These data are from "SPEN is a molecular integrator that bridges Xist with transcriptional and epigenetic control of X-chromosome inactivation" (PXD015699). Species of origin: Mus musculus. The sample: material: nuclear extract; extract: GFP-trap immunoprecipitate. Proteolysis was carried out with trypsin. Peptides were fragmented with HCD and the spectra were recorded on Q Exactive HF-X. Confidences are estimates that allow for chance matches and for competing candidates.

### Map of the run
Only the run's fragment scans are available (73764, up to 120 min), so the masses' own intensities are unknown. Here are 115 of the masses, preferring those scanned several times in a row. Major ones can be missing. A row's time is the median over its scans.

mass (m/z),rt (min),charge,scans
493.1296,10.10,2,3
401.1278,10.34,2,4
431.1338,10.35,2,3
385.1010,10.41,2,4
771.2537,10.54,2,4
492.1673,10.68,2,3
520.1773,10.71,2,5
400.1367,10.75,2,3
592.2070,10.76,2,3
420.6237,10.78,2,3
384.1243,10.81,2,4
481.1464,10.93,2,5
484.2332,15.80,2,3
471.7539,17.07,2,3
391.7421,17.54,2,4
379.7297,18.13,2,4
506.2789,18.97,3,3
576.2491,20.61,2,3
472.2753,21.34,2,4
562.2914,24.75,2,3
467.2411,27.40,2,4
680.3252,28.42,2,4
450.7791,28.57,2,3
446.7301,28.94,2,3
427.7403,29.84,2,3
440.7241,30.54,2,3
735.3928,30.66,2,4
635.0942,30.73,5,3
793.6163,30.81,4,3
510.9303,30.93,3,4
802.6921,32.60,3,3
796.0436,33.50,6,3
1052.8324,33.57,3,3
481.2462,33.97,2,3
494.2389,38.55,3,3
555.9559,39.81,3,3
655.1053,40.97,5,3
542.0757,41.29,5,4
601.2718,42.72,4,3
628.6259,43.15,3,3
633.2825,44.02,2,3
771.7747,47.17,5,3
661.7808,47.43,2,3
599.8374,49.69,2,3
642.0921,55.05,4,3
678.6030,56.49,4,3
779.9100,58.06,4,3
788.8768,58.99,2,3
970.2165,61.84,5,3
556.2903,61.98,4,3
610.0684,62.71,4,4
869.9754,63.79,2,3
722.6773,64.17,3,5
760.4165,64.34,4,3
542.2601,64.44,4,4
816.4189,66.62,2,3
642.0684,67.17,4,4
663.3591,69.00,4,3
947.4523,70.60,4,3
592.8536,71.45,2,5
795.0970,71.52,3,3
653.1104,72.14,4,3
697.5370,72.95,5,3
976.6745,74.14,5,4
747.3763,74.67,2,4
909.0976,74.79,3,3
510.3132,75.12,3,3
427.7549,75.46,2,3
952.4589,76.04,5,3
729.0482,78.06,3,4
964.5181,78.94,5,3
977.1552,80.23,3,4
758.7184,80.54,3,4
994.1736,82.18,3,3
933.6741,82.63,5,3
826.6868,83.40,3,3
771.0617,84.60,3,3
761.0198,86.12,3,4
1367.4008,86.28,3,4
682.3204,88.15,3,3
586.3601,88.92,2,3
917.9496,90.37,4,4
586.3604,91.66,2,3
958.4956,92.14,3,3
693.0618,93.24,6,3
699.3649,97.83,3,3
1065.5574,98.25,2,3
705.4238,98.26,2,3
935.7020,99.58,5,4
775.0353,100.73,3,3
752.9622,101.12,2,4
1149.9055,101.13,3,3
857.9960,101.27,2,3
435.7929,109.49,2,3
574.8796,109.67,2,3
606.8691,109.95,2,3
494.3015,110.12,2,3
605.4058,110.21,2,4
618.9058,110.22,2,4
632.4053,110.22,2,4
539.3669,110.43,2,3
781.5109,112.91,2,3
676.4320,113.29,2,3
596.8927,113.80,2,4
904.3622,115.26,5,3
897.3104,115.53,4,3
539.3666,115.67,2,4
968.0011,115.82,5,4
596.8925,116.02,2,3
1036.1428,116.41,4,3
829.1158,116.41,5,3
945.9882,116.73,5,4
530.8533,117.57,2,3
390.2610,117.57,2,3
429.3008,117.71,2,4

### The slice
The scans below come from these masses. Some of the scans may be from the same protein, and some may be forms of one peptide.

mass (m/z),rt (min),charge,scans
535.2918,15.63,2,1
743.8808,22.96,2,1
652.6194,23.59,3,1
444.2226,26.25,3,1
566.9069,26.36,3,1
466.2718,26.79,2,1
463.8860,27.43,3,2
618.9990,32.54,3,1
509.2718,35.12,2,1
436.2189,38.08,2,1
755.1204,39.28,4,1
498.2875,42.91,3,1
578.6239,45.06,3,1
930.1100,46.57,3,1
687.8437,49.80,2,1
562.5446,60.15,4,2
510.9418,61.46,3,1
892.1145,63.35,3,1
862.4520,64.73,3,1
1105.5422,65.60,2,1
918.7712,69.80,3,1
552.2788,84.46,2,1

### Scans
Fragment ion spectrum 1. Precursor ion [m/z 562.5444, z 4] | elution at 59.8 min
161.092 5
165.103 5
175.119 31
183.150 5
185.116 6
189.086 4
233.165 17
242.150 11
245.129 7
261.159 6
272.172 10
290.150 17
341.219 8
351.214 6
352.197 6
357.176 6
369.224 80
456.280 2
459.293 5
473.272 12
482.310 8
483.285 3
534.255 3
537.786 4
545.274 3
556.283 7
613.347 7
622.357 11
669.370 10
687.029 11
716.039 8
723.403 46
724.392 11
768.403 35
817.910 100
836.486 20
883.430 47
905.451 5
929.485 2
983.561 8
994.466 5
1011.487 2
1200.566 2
Peptide: TSSAVDRQREYLLDMIPPR (prob. 0.90)
Annotated peaks:
- b14++, 817.91
- y3+, 369.22
- b15++, 883.43
- y1+, 175.12
- y17+++, 687.03
- y2+, 272.17
- y4+, 482.31
- y18+++, 716.04
- y5+, 613.35
- internal MI, 245.13
- y3-H2O+, 351.21
- y3++, 185.12
- y3-NH3+, 352.20
- a2+, 161.09
- b2+, 189.09
Probably co-isolated: AAFITYLQAK/2 at m/z 563.32, with b3+ 290.15, y4+ 459.29, y5+ 622.36, y6+ 723.40, y7+ 836.49, y8+ 983.56

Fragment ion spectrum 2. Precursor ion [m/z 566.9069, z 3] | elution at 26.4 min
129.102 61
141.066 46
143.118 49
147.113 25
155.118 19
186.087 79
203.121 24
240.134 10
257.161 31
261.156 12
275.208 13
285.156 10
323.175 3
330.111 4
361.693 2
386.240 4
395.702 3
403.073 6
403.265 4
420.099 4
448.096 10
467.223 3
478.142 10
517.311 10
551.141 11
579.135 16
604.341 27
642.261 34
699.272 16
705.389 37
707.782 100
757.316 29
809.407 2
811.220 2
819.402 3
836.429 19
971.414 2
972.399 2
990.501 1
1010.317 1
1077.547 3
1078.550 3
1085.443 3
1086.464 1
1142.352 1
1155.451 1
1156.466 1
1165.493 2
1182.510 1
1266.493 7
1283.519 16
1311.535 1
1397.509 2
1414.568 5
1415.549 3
Peptide: GGAVMCE(-18.01)NCM(+15.99)TSNQKK (prob. 0.75); alternatively anything else (prob. 0.25)
Annotated peaks:
- y12++, 707.78
- b3+, 186.09
- y1-H2O+, 129.10
- y6+, 705.39
- y11++, 642.26
- a4+, 257.16
- y13++, 757.32
- y5+, 604.34
- y1+, 147.11
- y11+, 1283.52
- y12-NH3++, 699.27
- y2+, 275.21
- y4+, 517.31
- b4+, 285.16
- y11-NH3+, 1266.49
- y12+, 1414.57
- y3+, 403.27
- y3-NH3+, 386.24

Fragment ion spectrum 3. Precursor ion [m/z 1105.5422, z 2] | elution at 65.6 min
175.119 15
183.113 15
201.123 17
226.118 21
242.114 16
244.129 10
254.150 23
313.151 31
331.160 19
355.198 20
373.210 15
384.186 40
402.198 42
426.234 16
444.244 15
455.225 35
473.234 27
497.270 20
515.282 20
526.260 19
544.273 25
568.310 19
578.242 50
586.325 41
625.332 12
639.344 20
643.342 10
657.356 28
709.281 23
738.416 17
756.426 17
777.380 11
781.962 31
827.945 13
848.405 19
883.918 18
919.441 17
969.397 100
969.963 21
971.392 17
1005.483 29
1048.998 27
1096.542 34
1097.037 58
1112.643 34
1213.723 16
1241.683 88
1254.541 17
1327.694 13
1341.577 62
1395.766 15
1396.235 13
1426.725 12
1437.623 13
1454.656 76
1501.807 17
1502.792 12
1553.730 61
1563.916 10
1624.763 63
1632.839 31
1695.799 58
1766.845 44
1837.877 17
Peptide: no reliable match

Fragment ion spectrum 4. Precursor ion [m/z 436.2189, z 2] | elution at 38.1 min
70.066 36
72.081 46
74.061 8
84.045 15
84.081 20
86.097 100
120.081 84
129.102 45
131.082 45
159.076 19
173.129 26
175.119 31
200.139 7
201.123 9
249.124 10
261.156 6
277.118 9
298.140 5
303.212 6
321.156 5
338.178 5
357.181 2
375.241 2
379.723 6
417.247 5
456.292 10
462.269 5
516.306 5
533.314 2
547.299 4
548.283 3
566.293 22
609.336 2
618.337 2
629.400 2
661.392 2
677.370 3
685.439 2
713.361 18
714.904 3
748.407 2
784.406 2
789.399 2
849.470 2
Peptide: SAFEVYR (prob. 0.99)
Annotated peaks:
- immonium F, 120.08
- immonium V, 72.08
- a2+, 131.08
- y1+, 175.12
- y4+, 566.29
- b2+, 159.08
- y5+, 713.36
- immonium E-H2O, 84.05
- internal FE-CO, 249.12
- internal FE, 277.12
- y2-NH3+, 321.16
- y4-H2O+, 548.28
- y5++, 357.18
- y6+, 784.41

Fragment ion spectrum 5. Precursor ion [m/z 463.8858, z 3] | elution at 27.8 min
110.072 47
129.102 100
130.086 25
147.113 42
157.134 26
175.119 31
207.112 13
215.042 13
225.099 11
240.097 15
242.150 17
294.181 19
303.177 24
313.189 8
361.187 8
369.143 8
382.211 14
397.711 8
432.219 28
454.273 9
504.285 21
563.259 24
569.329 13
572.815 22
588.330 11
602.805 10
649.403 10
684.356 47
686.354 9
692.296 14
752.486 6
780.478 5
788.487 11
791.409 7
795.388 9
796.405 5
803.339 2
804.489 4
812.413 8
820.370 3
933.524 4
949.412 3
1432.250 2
Peptide: ALQQEQEMEQR (prob. 0.99)
Annotated peaks:
- y1+, 175.12
- y3+, 432.22
- a2+, 157.13
- y2+, 303.18
- y4+, 563.26
- y5+, 692.30
- b3+, 313.19
- y6+, 820.37
- y7+, 949.41
- y6-NH3+, 803.34

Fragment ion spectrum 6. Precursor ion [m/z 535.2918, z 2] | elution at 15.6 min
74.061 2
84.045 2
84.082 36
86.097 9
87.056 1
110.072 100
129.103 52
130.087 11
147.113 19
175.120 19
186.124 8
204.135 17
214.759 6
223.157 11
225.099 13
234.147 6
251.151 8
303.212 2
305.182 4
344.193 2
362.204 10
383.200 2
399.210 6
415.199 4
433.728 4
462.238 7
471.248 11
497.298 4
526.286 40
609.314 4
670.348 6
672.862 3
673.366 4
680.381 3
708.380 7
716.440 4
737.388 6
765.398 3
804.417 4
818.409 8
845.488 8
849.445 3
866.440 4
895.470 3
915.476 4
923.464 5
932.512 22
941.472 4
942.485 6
Peptide: HSERVVGTGK (prob. 0.99)
Annotated peaks:
- immonium H, 110.07
- y1-H2O+, 129.10
- precursor-H2O++, 526.29
- immonium K-NH3, 84.08
- y9+, 932.51
- y1+, 147.11
- y2+, 204.14
- b2+, 225.10
- y1-NH3+, 130.09
- y4+, 362.20
- y2-H2O+, 186.12
- y8+, 845.49
- b9++, 462.24
- b6+, 708.38
- b9+, 923.46
- b5+, 609.31
- b8++, 433.73
- y3+, 305.18
- y7+, 716.44
- y9-NH3+, 915.48
- b8+, 866.44
- a6+, 680.38
- b7+, 765.40
- a9+, 895.47
- b7++, 383.20
- y4-H2O+, 344.19
- immonium E-H2O, 84.05
- immonium T, 74.06

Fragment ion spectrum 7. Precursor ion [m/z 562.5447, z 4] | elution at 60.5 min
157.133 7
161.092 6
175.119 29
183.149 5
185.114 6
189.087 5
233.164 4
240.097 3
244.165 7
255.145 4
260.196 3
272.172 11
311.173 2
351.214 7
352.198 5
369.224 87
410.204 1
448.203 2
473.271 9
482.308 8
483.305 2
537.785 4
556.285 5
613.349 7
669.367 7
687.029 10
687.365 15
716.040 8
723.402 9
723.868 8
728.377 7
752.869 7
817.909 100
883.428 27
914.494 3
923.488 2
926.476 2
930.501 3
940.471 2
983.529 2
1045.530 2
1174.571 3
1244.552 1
The same precursor as scan 1. The peaks in common include that scan's y1+, y2+, y3+, y3++, y4+, y5+, y17+++ and y18+++.
Peptide: TSSAVDRQREYLLDMIPPR (prob. 0.90)
Annotated peaks:
- b14++, 817.91
- y3+, 369.22
- y1+, 175.12
- b15++, 883.43
- y17+++ M+1, 687.37
- y2+, 272.17
- y17+++, 687.03
- y4+, 482.31
- y18+++, 716.04
- y6+, 728.38
- y3-H2O+, 351.21
- y5+, 613.35
- y3++, 185.11
- a2+, 161.09
- b2+, 189.09
- y3-NH3+, 352.20
- y2-NH3+, 255.15

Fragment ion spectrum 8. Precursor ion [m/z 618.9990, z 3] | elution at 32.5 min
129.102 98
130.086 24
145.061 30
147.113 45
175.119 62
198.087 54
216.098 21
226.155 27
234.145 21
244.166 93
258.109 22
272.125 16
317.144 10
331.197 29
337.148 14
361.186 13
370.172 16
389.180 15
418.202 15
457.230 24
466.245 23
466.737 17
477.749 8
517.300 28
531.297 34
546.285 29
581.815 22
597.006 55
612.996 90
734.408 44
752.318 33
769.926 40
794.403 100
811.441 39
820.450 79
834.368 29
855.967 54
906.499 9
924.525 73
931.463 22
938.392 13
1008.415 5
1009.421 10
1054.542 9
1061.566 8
Peptide: GSATAPR(+14.02)GVLHTFSQSPK (prob. 0.85); alternatively anything else (prob. 0.15)
Annotated peaks:
- y7+, 794.40
- y1-H2O+, 129.10
- y2+, 244.17
- precursor-H2O+++, 613.00
- y15++, 820.45
- b10+, 924.53
- y16++, 855.97
- b3-H2O+, 198.09
- y1+, 147.11
- y13++, 734.41
- y14++, 769.93
- b9+, 811.44
- b11++, 531.30
- b2+, 145.06
- y3+, 331.20
- y5+, 546.29
- y2-H2O+, 226.16
- y1-NH3+, 130.09
- y8-H2O++, 457.23
- y8+, 931.46
- b12++, 581.82
- b3+, 216.10
- b5-H2O+, 370.17
- b4+, 317.14

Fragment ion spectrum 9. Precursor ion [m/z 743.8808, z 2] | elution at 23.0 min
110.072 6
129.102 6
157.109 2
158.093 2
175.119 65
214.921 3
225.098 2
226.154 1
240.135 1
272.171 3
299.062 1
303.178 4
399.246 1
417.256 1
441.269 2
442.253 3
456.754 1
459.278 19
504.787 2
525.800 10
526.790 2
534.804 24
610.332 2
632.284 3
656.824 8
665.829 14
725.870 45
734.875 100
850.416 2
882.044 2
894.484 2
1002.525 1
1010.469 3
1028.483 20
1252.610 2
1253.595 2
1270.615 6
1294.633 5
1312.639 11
Peptide: MTADGRLPADQRR (prob. 0.90)
Annotated peaks:
- precursor-H2O++, 734.88
- y1+, 175.12
- y9++, 534.80
- b10+, 1028.48
- y3+, 459.28
- b12+, 1312.64
- y9-H2O++, 525.80
- b12++, 656.82
- b12-H2O+, 1294.63
- y3-NH3+, 442.25
- b6+, 632.28
- b10-H2O+, 1010.47
- y1-H2O+, 157.11
- y1-NH3+, 158.09
- y3-H2O+, 441.27

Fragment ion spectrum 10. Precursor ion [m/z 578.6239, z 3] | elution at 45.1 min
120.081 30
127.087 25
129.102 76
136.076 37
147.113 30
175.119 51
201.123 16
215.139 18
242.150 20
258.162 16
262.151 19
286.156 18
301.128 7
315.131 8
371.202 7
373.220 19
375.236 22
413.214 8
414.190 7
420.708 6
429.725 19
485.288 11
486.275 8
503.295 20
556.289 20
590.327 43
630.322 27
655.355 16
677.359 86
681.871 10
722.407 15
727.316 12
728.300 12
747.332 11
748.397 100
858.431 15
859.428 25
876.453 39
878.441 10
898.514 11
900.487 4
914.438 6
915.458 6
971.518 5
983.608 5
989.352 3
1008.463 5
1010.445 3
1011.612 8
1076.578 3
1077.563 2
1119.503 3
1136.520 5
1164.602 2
Peptide: VWNNGSSLQASSQLSR (prob. 0.99)
Annotated peaks:
- y7+, 748.40
- y6+, 677.36
- y1+, 175.12
- y5+, 590.33
- y8+, 876.45
- y8-NH3+, 859.43
- y3+, 375.24
- y4+, 503.30
- internal LQ, 242.15
- y2+, 262.15
- y8-H2O++, 429.73
- b2+, 286.16
- a2+, 258.16
- internal SL, 201.12
- b7-NH3+, 728.30
- b7-H2O+, 727.32
- y4-H2O+, 485.29
- internal WN, 301.13
- y10+, 1076.58

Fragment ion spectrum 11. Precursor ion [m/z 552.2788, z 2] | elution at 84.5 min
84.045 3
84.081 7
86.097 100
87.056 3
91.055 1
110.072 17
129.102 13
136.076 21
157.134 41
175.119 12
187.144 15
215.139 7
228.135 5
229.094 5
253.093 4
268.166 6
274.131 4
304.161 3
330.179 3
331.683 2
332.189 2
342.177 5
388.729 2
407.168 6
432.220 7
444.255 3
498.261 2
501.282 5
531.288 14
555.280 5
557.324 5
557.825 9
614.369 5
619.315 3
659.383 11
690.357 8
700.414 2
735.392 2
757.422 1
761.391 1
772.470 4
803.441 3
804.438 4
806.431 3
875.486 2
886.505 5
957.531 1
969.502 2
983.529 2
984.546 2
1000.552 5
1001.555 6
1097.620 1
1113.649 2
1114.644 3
Peptide: unassigned
Some peaks fit a peptide that may have been co-isolated: AIGPHDVLATLLNNLKVQER/4 at m/z 551.07, with y1+ 175.12, y2+ 304.16, y3+ 432.22, y4+ 531.29, y5+ 659.38, b7+ 690.36, y6+ 772.47, b8+ 803.44, y7+ 886.51, y8+ 1000.55

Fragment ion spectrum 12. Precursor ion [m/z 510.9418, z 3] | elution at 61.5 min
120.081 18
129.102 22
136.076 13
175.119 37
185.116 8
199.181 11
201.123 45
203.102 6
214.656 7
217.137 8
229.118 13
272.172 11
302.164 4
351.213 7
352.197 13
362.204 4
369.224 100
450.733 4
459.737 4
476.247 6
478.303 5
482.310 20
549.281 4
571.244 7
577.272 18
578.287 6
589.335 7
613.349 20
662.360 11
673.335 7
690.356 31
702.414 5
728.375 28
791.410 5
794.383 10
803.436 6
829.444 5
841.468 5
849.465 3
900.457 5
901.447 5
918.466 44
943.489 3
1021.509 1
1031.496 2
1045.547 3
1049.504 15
Compared with scan 1, the neutral mass is about 716.34 Da lighter. Shared peaks include scan 1's y1+, y2+, y3+, y3++, y4+ and y5+. Shifted by that mass, divided by the ion's charge: scan 1's b14++ to 459.74 (b7++ here).
Peptide: QREYLLDMIPPR (prob. 0.99)
Annotated peaks:
- y3+, 369.22
- internal LD-CO, 201.12
- b7+, 918.47
- y1+, 175.12
- b5+, 690.36
- y6+, 728.38
- y5+, 613.35
- y4+, 482.31
- b4+, 577.27
- b8+, 1049.50
- immonium Y, 136.08
- internal LD, 229.12
- y3-NH3+, 352.20
- a5+, 662.36
- y2+, 272.17
- y3++, 185.12
- b5-NH3+, 673.34
- y3-H2O+, 351.21
- b6+, 803.44
- y7+, 841.47
- b7-H2O+, 900.46
- b7-NH3+, 901.45
- a4+, 549.28
- b7++, 459.74
- b7-H2O++, 450.73
- b8-H2O+, 1031.50
- a8+, 1021.51

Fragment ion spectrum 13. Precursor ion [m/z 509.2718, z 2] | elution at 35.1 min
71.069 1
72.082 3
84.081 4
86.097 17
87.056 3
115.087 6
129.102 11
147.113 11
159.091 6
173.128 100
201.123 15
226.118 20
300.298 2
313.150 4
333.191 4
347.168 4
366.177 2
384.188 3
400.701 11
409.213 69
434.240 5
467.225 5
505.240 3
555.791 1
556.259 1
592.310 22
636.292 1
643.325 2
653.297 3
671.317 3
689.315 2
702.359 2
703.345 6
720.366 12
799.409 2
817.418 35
Peptide: SIPQSATWK (prob. 0.99)
Annotated peaks:
- a2+, 173.13
- y7++, 409.21
- y7+, 817.42
- y5+, 592.31
- internal PQ, 226.12
- immonium L/I, 86.10
- b2+, 201.12
- y6+, 720.37
- y1+, 147.11
- y1-H2O+, 129.10
- y7-NH3++, 400.70
- y6-NH3+, 703.35
- immonium W, 159.09
- y3+, 434.24
- immonium K-NH3, 84.08
- y2+, 333.19
- internal PQS, 313.15
- internal PQSATW, 671.32
- internal PQSA, 384.19
- y6-H2O+, 702.36
- y7-H2O+, 799.41

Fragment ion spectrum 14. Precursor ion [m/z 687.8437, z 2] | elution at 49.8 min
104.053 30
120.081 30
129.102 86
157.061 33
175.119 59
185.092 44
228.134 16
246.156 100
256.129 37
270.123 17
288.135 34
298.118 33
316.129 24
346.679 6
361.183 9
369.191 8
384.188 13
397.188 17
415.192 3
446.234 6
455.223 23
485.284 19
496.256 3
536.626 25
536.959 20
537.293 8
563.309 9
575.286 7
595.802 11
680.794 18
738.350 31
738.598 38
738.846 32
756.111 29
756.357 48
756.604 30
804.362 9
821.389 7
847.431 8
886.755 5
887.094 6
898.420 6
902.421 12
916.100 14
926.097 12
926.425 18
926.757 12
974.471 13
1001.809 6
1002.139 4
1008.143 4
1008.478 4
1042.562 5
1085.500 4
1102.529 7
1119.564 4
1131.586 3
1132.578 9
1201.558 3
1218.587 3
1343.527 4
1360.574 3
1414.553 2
Peptide: (+42.01)-AAAQAVEEMRTR (prob. 0.99)
Annotated peaks:
- y1+, 175.12
- b2+, 185.09
- b3+, 256.13
- immonium M, 104.05
- b5+, 455.22
- a3+, 228.13
- y8-NH3+, 974.47
- b4+, 384.19
- y10++, 595.80
- y6-NH3+, 804.36
- y4+, 563.31
- y6+, 821.39
- y9-NH3+, 1102.53
- y9+, 1119.56
- y8++, 496.26

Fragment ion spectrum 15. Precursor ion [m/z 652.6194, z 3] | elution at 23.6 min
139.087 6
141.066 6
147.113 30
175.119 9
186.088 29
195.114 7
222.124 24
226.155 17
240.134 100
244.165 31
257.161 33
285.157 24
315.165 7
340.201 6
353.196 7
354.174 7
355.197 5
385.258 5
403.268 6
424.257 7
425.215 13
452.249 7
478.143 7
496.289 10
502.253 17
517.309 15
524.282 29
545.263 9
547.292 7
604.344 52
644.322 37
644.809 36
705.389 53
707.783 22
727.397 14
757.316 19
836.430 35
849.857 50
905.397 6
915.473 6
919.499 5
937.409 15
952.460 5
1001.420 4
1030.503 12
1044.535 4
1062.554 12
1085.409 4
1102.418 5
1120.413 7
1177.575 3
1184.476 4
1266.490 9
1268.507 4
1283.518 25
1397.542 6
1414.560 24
Peptide: EKGGAVM(+15.99)CE(-18.01)NCMTSNQKK (prob. 0.45); alternatively EKGGAVMCE(-18.01)NCM(+15.99)TSNQKK (prob. 0.40); alternatively anything else (prob. 0.15)
The peaks do not settle the modification site.
Annotated peaks (first sequence):
- b2-H2O+, 240.13
- y6+, 705.39
- y5+, 604.34
- y16++, 849.86
- y7+, 836.43
- internal QK, 257.16
- y1+, 147.11
- internal GGA, 186.09
- b6-H2O+, 524.28
- internal GGAV, 285.16
- y12+, 1414.56
- y12++, 707.78
- y13++, 757.32
- y4+, 517.31
- b5-H2O+, 425.22
- y6++, 353.20
- b3+, 315.17
- b4-H2O+, 354.17
- b11+, 1120.41
- y3+, 403.27
- y12-NH3+, 1397.54
- y17-NH3++, 905.40
- y3-H2O+, 385.26
- b11-H2O+, 1102.42

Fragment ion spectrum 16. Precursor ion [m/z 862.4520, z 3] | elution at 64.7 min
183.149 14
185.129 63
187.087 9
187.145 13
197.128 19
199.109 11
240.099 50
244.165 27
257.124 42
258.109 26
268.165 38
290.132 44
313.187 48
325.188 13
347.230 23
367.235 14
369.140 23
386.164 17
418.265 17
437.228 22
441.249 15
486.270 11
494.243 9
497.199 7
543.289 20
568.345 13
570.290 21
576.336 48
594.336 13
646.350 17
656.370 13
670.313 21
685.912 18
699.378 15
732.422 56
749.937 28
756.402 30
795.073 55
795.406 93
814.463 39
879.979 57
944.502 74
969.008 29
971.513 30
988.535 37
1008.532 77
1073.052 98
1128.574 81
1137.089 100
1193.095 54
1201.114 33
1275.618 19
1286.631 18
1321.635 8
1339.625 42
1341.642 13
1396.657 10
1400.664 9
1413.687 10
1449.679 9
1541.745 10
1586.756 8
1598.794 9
Peptide: ALQQEQEMEQRLLQQGVGTASIK (prob. 0.99)
Annotated peaks:
- y20++, 1137.09
- y19++, 1073.05
- y20-NH3++, 1128.57
- y18++, 1008.53
- y17++, 944.50
- b2+, 185.13
- y16++, 879.98
- y8+, 732.42
- internal QE-H2O, 240.10
- y6+, 576.34
- b3+, 313.19
- internal QQ, 257.12
- y15++, 814.46
- y10+, 988.54
- y21++, 1201.11
- y10-NH3+, 971.51
- y14++, 749.94
- internal QE, 258.11
- y3+, 347.23
- b5+, 570.29
- y13++, 685.91
- y4+, 418.27
- b4+, 441.25

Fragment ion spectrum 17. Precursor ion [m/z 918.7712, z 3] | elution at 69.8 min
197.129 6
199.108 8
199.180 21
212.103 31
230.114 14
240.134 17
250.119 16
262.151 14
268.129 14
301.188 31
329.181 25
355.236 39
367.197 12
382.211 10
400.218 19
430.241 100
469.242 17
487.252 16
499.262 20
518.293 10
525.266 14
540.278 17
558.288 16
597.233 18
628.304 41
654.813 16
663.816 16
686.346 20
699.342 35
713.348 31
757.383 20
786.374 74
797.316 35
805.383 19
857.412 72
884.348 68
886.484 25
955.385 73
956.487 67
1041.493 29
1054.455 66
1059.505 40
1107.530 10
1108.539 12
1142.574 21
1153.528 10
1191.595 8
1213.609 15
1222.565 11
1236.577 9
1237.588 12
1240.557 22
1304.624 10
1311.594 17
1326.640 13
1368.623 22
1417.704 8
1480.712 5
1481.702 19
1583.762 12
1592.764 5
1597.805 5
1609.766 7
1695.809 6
Peptide: GTAVASAQANSTPTSVASVVASAES(+79.97)PASR (prob. 0.99)
Annotated peaks:
- y4+, 430.24
- y8-H3PO4+, 786.37
- y9+, 955.39
- y9-H3PO4+, 857.41
- y8+, 884.35
- y10-H3PO4+, 956.49
- y10+, 1054.46
- y6-H3PO4+, 628.30
- b12+, 1059.51
- y7+, 797.32
- y7-H3PO4+, 699.34
- a4+, 301.19
- b3-H2O+, 212.10
- b12-H2O+, 1041.49
- b4+, 329.18
- y12+, 1240.56
- y12-H3PO4+, 1142.57
- y5-H3PO4+, 499.26
- b8+, 686.35
- b9+, 757.38
- b5+, 400.22
- y5+, 597.23
- y13+, 1311.59
- b7-H2O+, 540.28
- b6-H2O+, 469.24
- b7+, 558.29
- b6+, 487.25
- y13-H3PO4+, 1213.61
- b3+, 230.11
- y2+, 262.15
- b18-H2O+, 1583.76
- y11+, 1153.53
- b5-H2O+, 382.21
- internal TP, 199.11
- y17-H3PO4+, 1597.81

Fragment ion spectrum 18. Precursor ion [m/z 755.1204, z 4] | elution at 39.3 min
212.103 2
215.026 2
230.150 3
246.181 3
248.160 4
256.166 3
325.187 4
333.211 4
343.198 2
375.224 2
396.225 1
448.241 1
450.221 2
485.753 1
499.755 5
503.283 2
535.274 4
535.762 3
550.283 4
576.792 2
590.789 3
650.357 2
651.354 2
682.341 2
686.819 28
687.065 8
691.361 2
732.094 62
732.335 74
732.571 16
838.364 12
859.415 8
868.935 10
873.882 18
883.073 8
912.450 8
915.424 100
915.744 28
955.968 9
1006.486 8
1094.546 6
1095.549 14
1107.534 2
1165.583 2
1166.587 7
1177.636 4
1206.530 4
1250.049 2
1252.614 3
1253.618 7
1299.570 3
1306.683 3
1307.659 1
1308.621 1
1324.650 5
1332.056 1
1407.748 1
Peptide: TKSENGLEFTSSGSANTETTKVNGSLETK (prob. 0.90)
Annotated peaks:
- y17++, 868.94
- y19++, 955.97
- b8+, 859.42
- y18++, 912.45
- b9+, 1006.49
- y2+, 248.16
- y11+, 1177.64
- b2+, 230.15
- y12+, 1306.68
- b10+, 1107.53
Probably co-isolated: LAASASTQQFQEVK/2 at m/z 754.39, with y2+ 246.18, b3+ 256.17, b4+ 343.20, y3+ 375.22, y4+ 503.28, y9+ 1094.55, y10+ 1165.58, y11+ 1252.61

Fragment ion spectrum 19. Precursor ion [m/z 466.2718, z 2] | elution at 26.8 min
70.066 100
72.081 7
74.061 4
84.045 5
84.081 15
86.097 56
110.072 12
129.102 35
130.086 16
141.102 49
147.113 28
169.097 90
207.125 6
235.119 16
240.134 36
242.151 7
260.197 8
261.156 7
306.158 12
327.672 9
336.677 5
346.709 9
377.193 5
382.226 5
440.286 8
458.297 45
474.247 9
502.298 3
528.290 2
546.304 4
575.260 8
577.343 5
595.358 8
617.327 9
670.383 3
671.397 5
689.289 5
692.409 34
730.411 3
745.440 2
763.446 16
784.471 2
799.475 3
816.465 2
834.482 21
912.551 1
Peptide: PAAPHPTLK (prob. 0.99)
Annotated peaks:
- immonium P, 70.07
- b2+, 169.10
- immonium L/I, 86.10
- a2+, 141.10
- y4+, 458.30
- b3+, 240.13
- y1-H2O+, 129.10
- y6+, 692.41
- y1+, 147.11
- y8+, 834.48
- y1-NH3+, 130.09
- internal PH, 235.12
- y7+, 763.45
- immonium K-NH3, 84.08
- internal APH, 306.16
- immonium H, 110.07
- b7-H2O++, 327.67
- y6++, 346.71
- b5+, 474.25
- y5+, 595.36
- y4-H2O+, 440.29
- y2+, 260.20
- internal PH-CO, 207.13
- y5-H2O+, 577.34
- y7++, 382.23
- internal AAPH, 377.19
- b7++, 336.68
- immonium T, 74.06
- internal PHPTL, 546.30
- y7-H2O+, 745.44
- y8-H2O+, 816.47

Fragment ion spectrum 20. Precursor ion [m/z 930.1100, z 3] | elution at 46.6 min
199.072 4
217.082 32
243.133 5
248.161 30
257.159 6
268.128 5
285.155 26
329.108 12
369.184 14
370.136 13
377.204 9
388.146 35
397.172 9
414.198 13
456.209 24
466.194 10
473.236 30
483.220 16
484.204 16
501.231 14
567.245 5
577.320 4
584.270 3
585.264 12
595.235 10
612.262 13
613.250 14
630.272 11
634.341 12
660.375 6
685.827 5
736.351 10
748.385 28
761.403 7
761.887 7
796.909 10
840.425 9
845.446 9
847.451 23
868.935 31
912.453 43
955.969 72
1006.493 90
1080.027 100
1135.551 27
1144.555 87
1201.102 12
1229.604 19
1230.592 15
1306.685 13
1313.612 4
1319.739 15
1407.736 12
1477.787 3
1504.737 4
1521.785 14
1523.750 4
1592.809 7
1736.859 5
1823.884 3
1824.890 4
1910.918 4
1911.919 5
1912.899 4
Compared with scan 18, the neutral mass is about 229.14 Da lighter. Shared peaks include scan 18's y2+, y12+, y17++, y18++ and y19++. Moved by the same mass: scan 18's b8+ to 630.27 (b6+ here).
Peptide: SENGLEFTSSGSANTETTKVNGSLETK (prob. 0.99)
Annotated peaks:
- y21++, 1080.03
- y20++, 1006.49
- y22++, 1144.56
- y19++, 955.97
- y18++, 912.45
- b4+, 388.15
- b2+, 217.08
- y17++, 868.94
- a5+, 473.24
- y2+, 248.16
- y7+, 748.39
- y22-H2O++, 1135.55
- internal NGL, 285.16
- y8+, 847.45
- y24++, 1229.60
- b5-NH3+, 484.20
- b5-H2O+, 483.22
- b6-NH3+, 613.25
- b5+, 501.23
- y14+, 1521.79
- b4-H2O+, 370.14
- internal ENGL, 414.20
- y12+, 1306.69
- b6-H2O+, 612.26
- y23++, 1201.10
- y6+, 634.34
- y13+, 1407.74
- b6+, 630.27
- y15++, 796.91
- y3+, 377.20
- y16++, 840.43
- y15+, 1592.81
- internal LE, 243.13
- y19+ M+1, 1911.92
- y17+, 1736.86
- b2-H2O+, 199.07
- y18+ M+1, 1824.89
- y14-NH3+, 1504.74
- y5+, 577.32
- y19+, 1910.92
- y18+, 1823.88

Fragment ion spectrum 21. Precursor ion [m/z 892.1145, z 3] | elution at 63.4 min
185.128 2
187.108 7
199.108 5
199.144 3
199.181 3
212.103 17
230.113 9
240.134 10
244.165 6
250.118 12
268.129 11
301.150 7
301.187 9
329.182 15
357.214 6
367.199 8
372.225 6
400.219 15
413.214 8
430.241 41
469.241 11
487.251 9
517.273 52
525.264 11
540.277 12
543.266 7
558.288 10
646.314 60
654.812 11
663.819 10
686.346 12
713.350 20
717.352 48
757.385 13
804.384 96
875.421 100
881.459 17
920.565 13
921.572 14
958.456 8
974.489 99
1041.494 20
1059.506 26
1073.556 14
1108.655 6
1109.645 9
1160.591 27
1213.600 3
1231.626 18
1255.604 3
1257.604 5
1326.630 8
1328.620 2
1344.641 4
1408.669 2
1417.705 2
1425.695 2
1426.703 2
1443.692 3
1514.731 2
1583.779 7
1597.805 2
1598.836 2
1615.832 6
Compared with scan 17, the neutral mass is about 79.97 Da lighter. Shared peaks include scan 17's b4+, b5+, b6+, b7+, b8+, b9+, b12+ and y4+. Moved by the same mass: scan 17's y5+ to 517.27, y7+ to 717.35, y8+ to 804.38, y9+ to 875.42, y10+ to 974.49.
Peptide: GTAVASAQANSTPTSVASVVASAESPASR (prob. 0.99)
Annotated peaks:
- y9+, 875.42
- y10+, 974.49
- y8+, 804.38
- y6+, 646.31
- y5+, 517.27
- y7+, 717.35
- y4+, 430.24
- y12+, 1160.59
- b12+, 1059.51
- b12-H2O+, 1041.49
- y13+, 1231.63
- b3-H2O+, 212.10
- b5+, 400.22
- b4+, 329.18
- y11+, 1073.56
- b9+, 757.39
- b7-H2O+, 540.28
- b8+, 686.35
- b6-H2O+, 469.24
- b7+, 558.29
- a4+, 301.19
- b3+, 230.11
- b6+, 487.25
- b15-H2O+, 1326.63
- b11+, 958.46
- y4-NH3+, 413.21
- internal SV, 187.11
- a5+, 372.23
- y17+, 1615.83
- internal VASV, 357.21
- b14+, 1257.60
- internal TP, 199.11
- b15+, 1344.64
- internal VV, 199.14
- b16-H2O+ M+1, 1426.70
- b16-H2O+, 1425.70
- y17-H2O+, 1597.81
- b17+, 1514.73

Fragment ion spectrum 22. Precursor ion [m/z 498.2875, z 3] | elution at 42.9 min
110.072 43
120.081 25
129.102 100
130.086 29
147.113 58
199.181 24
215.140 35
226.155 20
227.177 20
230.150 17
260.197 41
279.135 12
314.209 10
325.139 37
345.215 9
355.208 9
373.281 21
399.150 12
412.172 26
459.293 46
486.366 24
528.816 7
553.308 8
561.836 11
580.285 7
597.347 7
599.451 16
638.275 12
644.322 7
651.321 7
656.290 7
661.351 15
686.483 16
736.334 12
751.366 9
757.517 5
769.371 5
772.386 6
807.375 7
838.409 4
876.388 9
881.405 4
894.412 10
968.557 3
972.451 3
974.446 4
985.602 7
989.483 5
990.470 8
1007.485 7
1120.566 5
Peptide: LEQHGGNASLIIIK (prob. 0.99)
Annotated peaks:
- y1-H2O+, 129.10
- y1+, 147.11
- immonium H, 110.07
- y2+, 260.20
- a2+, 215.14
- y1-NH3+, 130.09
- y4+, 486.37
- internal LI-CO, 199.18
- y3+, 373.28
- internal LI, 227.18
- y6+, 686.48
- y5+, 599.45
- b7+, 736.33
- y11++, 561.84
- internal SLI, 314.21
- b9+, 894.41
- b9-H2O+, 876.39
- b10-NH3+, 990.47
- b10+, 1007.49
- b8+, 807.38
- y10+, 985.60
- b11+, 1120.57
- b10-H2O+, 989.48
- y7+, 757.52

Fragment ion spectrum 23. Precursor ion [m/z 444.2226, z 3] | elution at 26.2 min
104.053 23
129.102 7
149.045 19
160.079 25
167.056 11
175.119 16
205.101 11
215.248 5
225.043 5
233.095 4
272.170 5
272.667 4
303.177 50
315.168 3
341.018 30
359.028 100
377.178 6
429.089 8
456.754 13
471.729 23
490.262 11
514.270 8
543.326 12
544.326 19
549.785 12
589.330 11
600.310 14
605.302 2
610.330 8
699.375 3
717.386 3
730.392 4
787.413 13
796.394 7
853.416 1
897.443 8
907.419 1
Relative to scan 9, this peptide measures about 156.10 Da lighter. Shared peaks include scan 9's y1+. Shifted by that mass, divided by the ion's charge: that scan's y3+ to 303.18 (y2+ here), y9++ to 456.75 (y8++ here).
Peptide: MTADGRLPADQR (prob. 0.99)
Annotated peaks:
- y2+, 303.18
- immonium M, 104.05
- y1+, 175.12
- y11++, 600.31
- y8++, 456.75
- y10++, 549.79
- a2+, 205.10
- y9++, 514.27
- b2+, 233.10
- y6+, 699.38

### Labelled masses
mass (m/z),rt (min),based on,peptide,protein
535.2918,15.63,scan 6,HSERVVGTGK,Gatad2a
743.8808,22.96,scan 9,MTADGRLPADQRR,Slc25a11
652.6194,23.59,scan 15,EKGGAVM(+15.99)CE(-18.01)NCMTSNQKK (site uncertain),Gatad2a
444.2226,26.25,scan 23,MTADGRLPADQR,Slc25a11
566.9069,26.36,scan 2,GGAVMCE(-18.01)NCM(+15.99)TSNQKK (uncertain),"Gatad2a, if the peptide is right"
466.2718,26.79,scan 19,PAAPHPTLK,Gatad2a
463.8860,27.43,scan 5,ALQQEQEMEQR,Gatad2a
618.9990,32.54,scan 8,GSATAPR(+14.02)GVLHTFSQSPK,Gatad2a
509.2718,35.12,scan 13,SIPQSATWK,Gatad2a
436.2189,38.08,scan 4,SAFEVYR,Ibtk
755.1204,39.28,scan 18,TKSENGLEFTSSGSANTETTKVNGSLETK,Vdac1
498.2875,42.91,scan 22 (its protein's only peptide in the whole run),LEQHGGNASLIIIK,Pacrgl (rests on one peptide)
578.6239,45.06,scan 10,VWNNGSSLQASSQLSR,Gatad2a
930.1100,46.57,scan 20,SENGLEFTSSGSANTETTKVNGSLETK,Vdac1
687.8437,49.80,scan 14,(+42.01)-AAAQAVEEMRTR,Polr1c
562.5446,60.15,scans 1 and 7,TSSAVDRQREYLLDMIPPR,Gatad2a
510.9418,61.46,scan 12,QREYLLDMIPPR,Gatad2a (or a close relative)
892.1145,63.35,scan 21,GTAVASAQANSTPTSVASVVASAESPASR,Gatad2a
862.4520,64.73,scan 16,ALQQEQEMEQRLLQQGVGTASIK,Gatad2a
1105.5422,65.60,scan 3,no label,-
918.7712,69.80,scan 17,GTAVASAQANSTPTSVASVVASAES(+79.97)PASR,Gatad2a
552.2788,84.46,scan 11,no label,-

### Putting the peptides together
- Scans 1, 5, 6, 7, 8, 10, 12, 13, 15, 16, 17, 19 and 21: 11 peptides of Transcriptional repressor p66 alpha (Gatad2a, Q8CHY6). These scans cover residues 311-339, 429-446, 463-485, 488-496, 514-547, 564-573 and 602-629 of its 629 residues. 1 of the peptides could also come from a close relative. Scan 2 may belong here too.
- Scans 9 and 23: 2 peptides of Mitochondrial 2-oxoglutarate/malate carrier protein (Slc25a11, Q9CR62). These scans cover residues 147-159 of its 314 residues.
- Scans 18 and 20: 2 peptides of Non-selective voltage-gated ion channel VDAC1 (Vdac1, Q60932). These scans cover residues 46-74 of its 296 residues.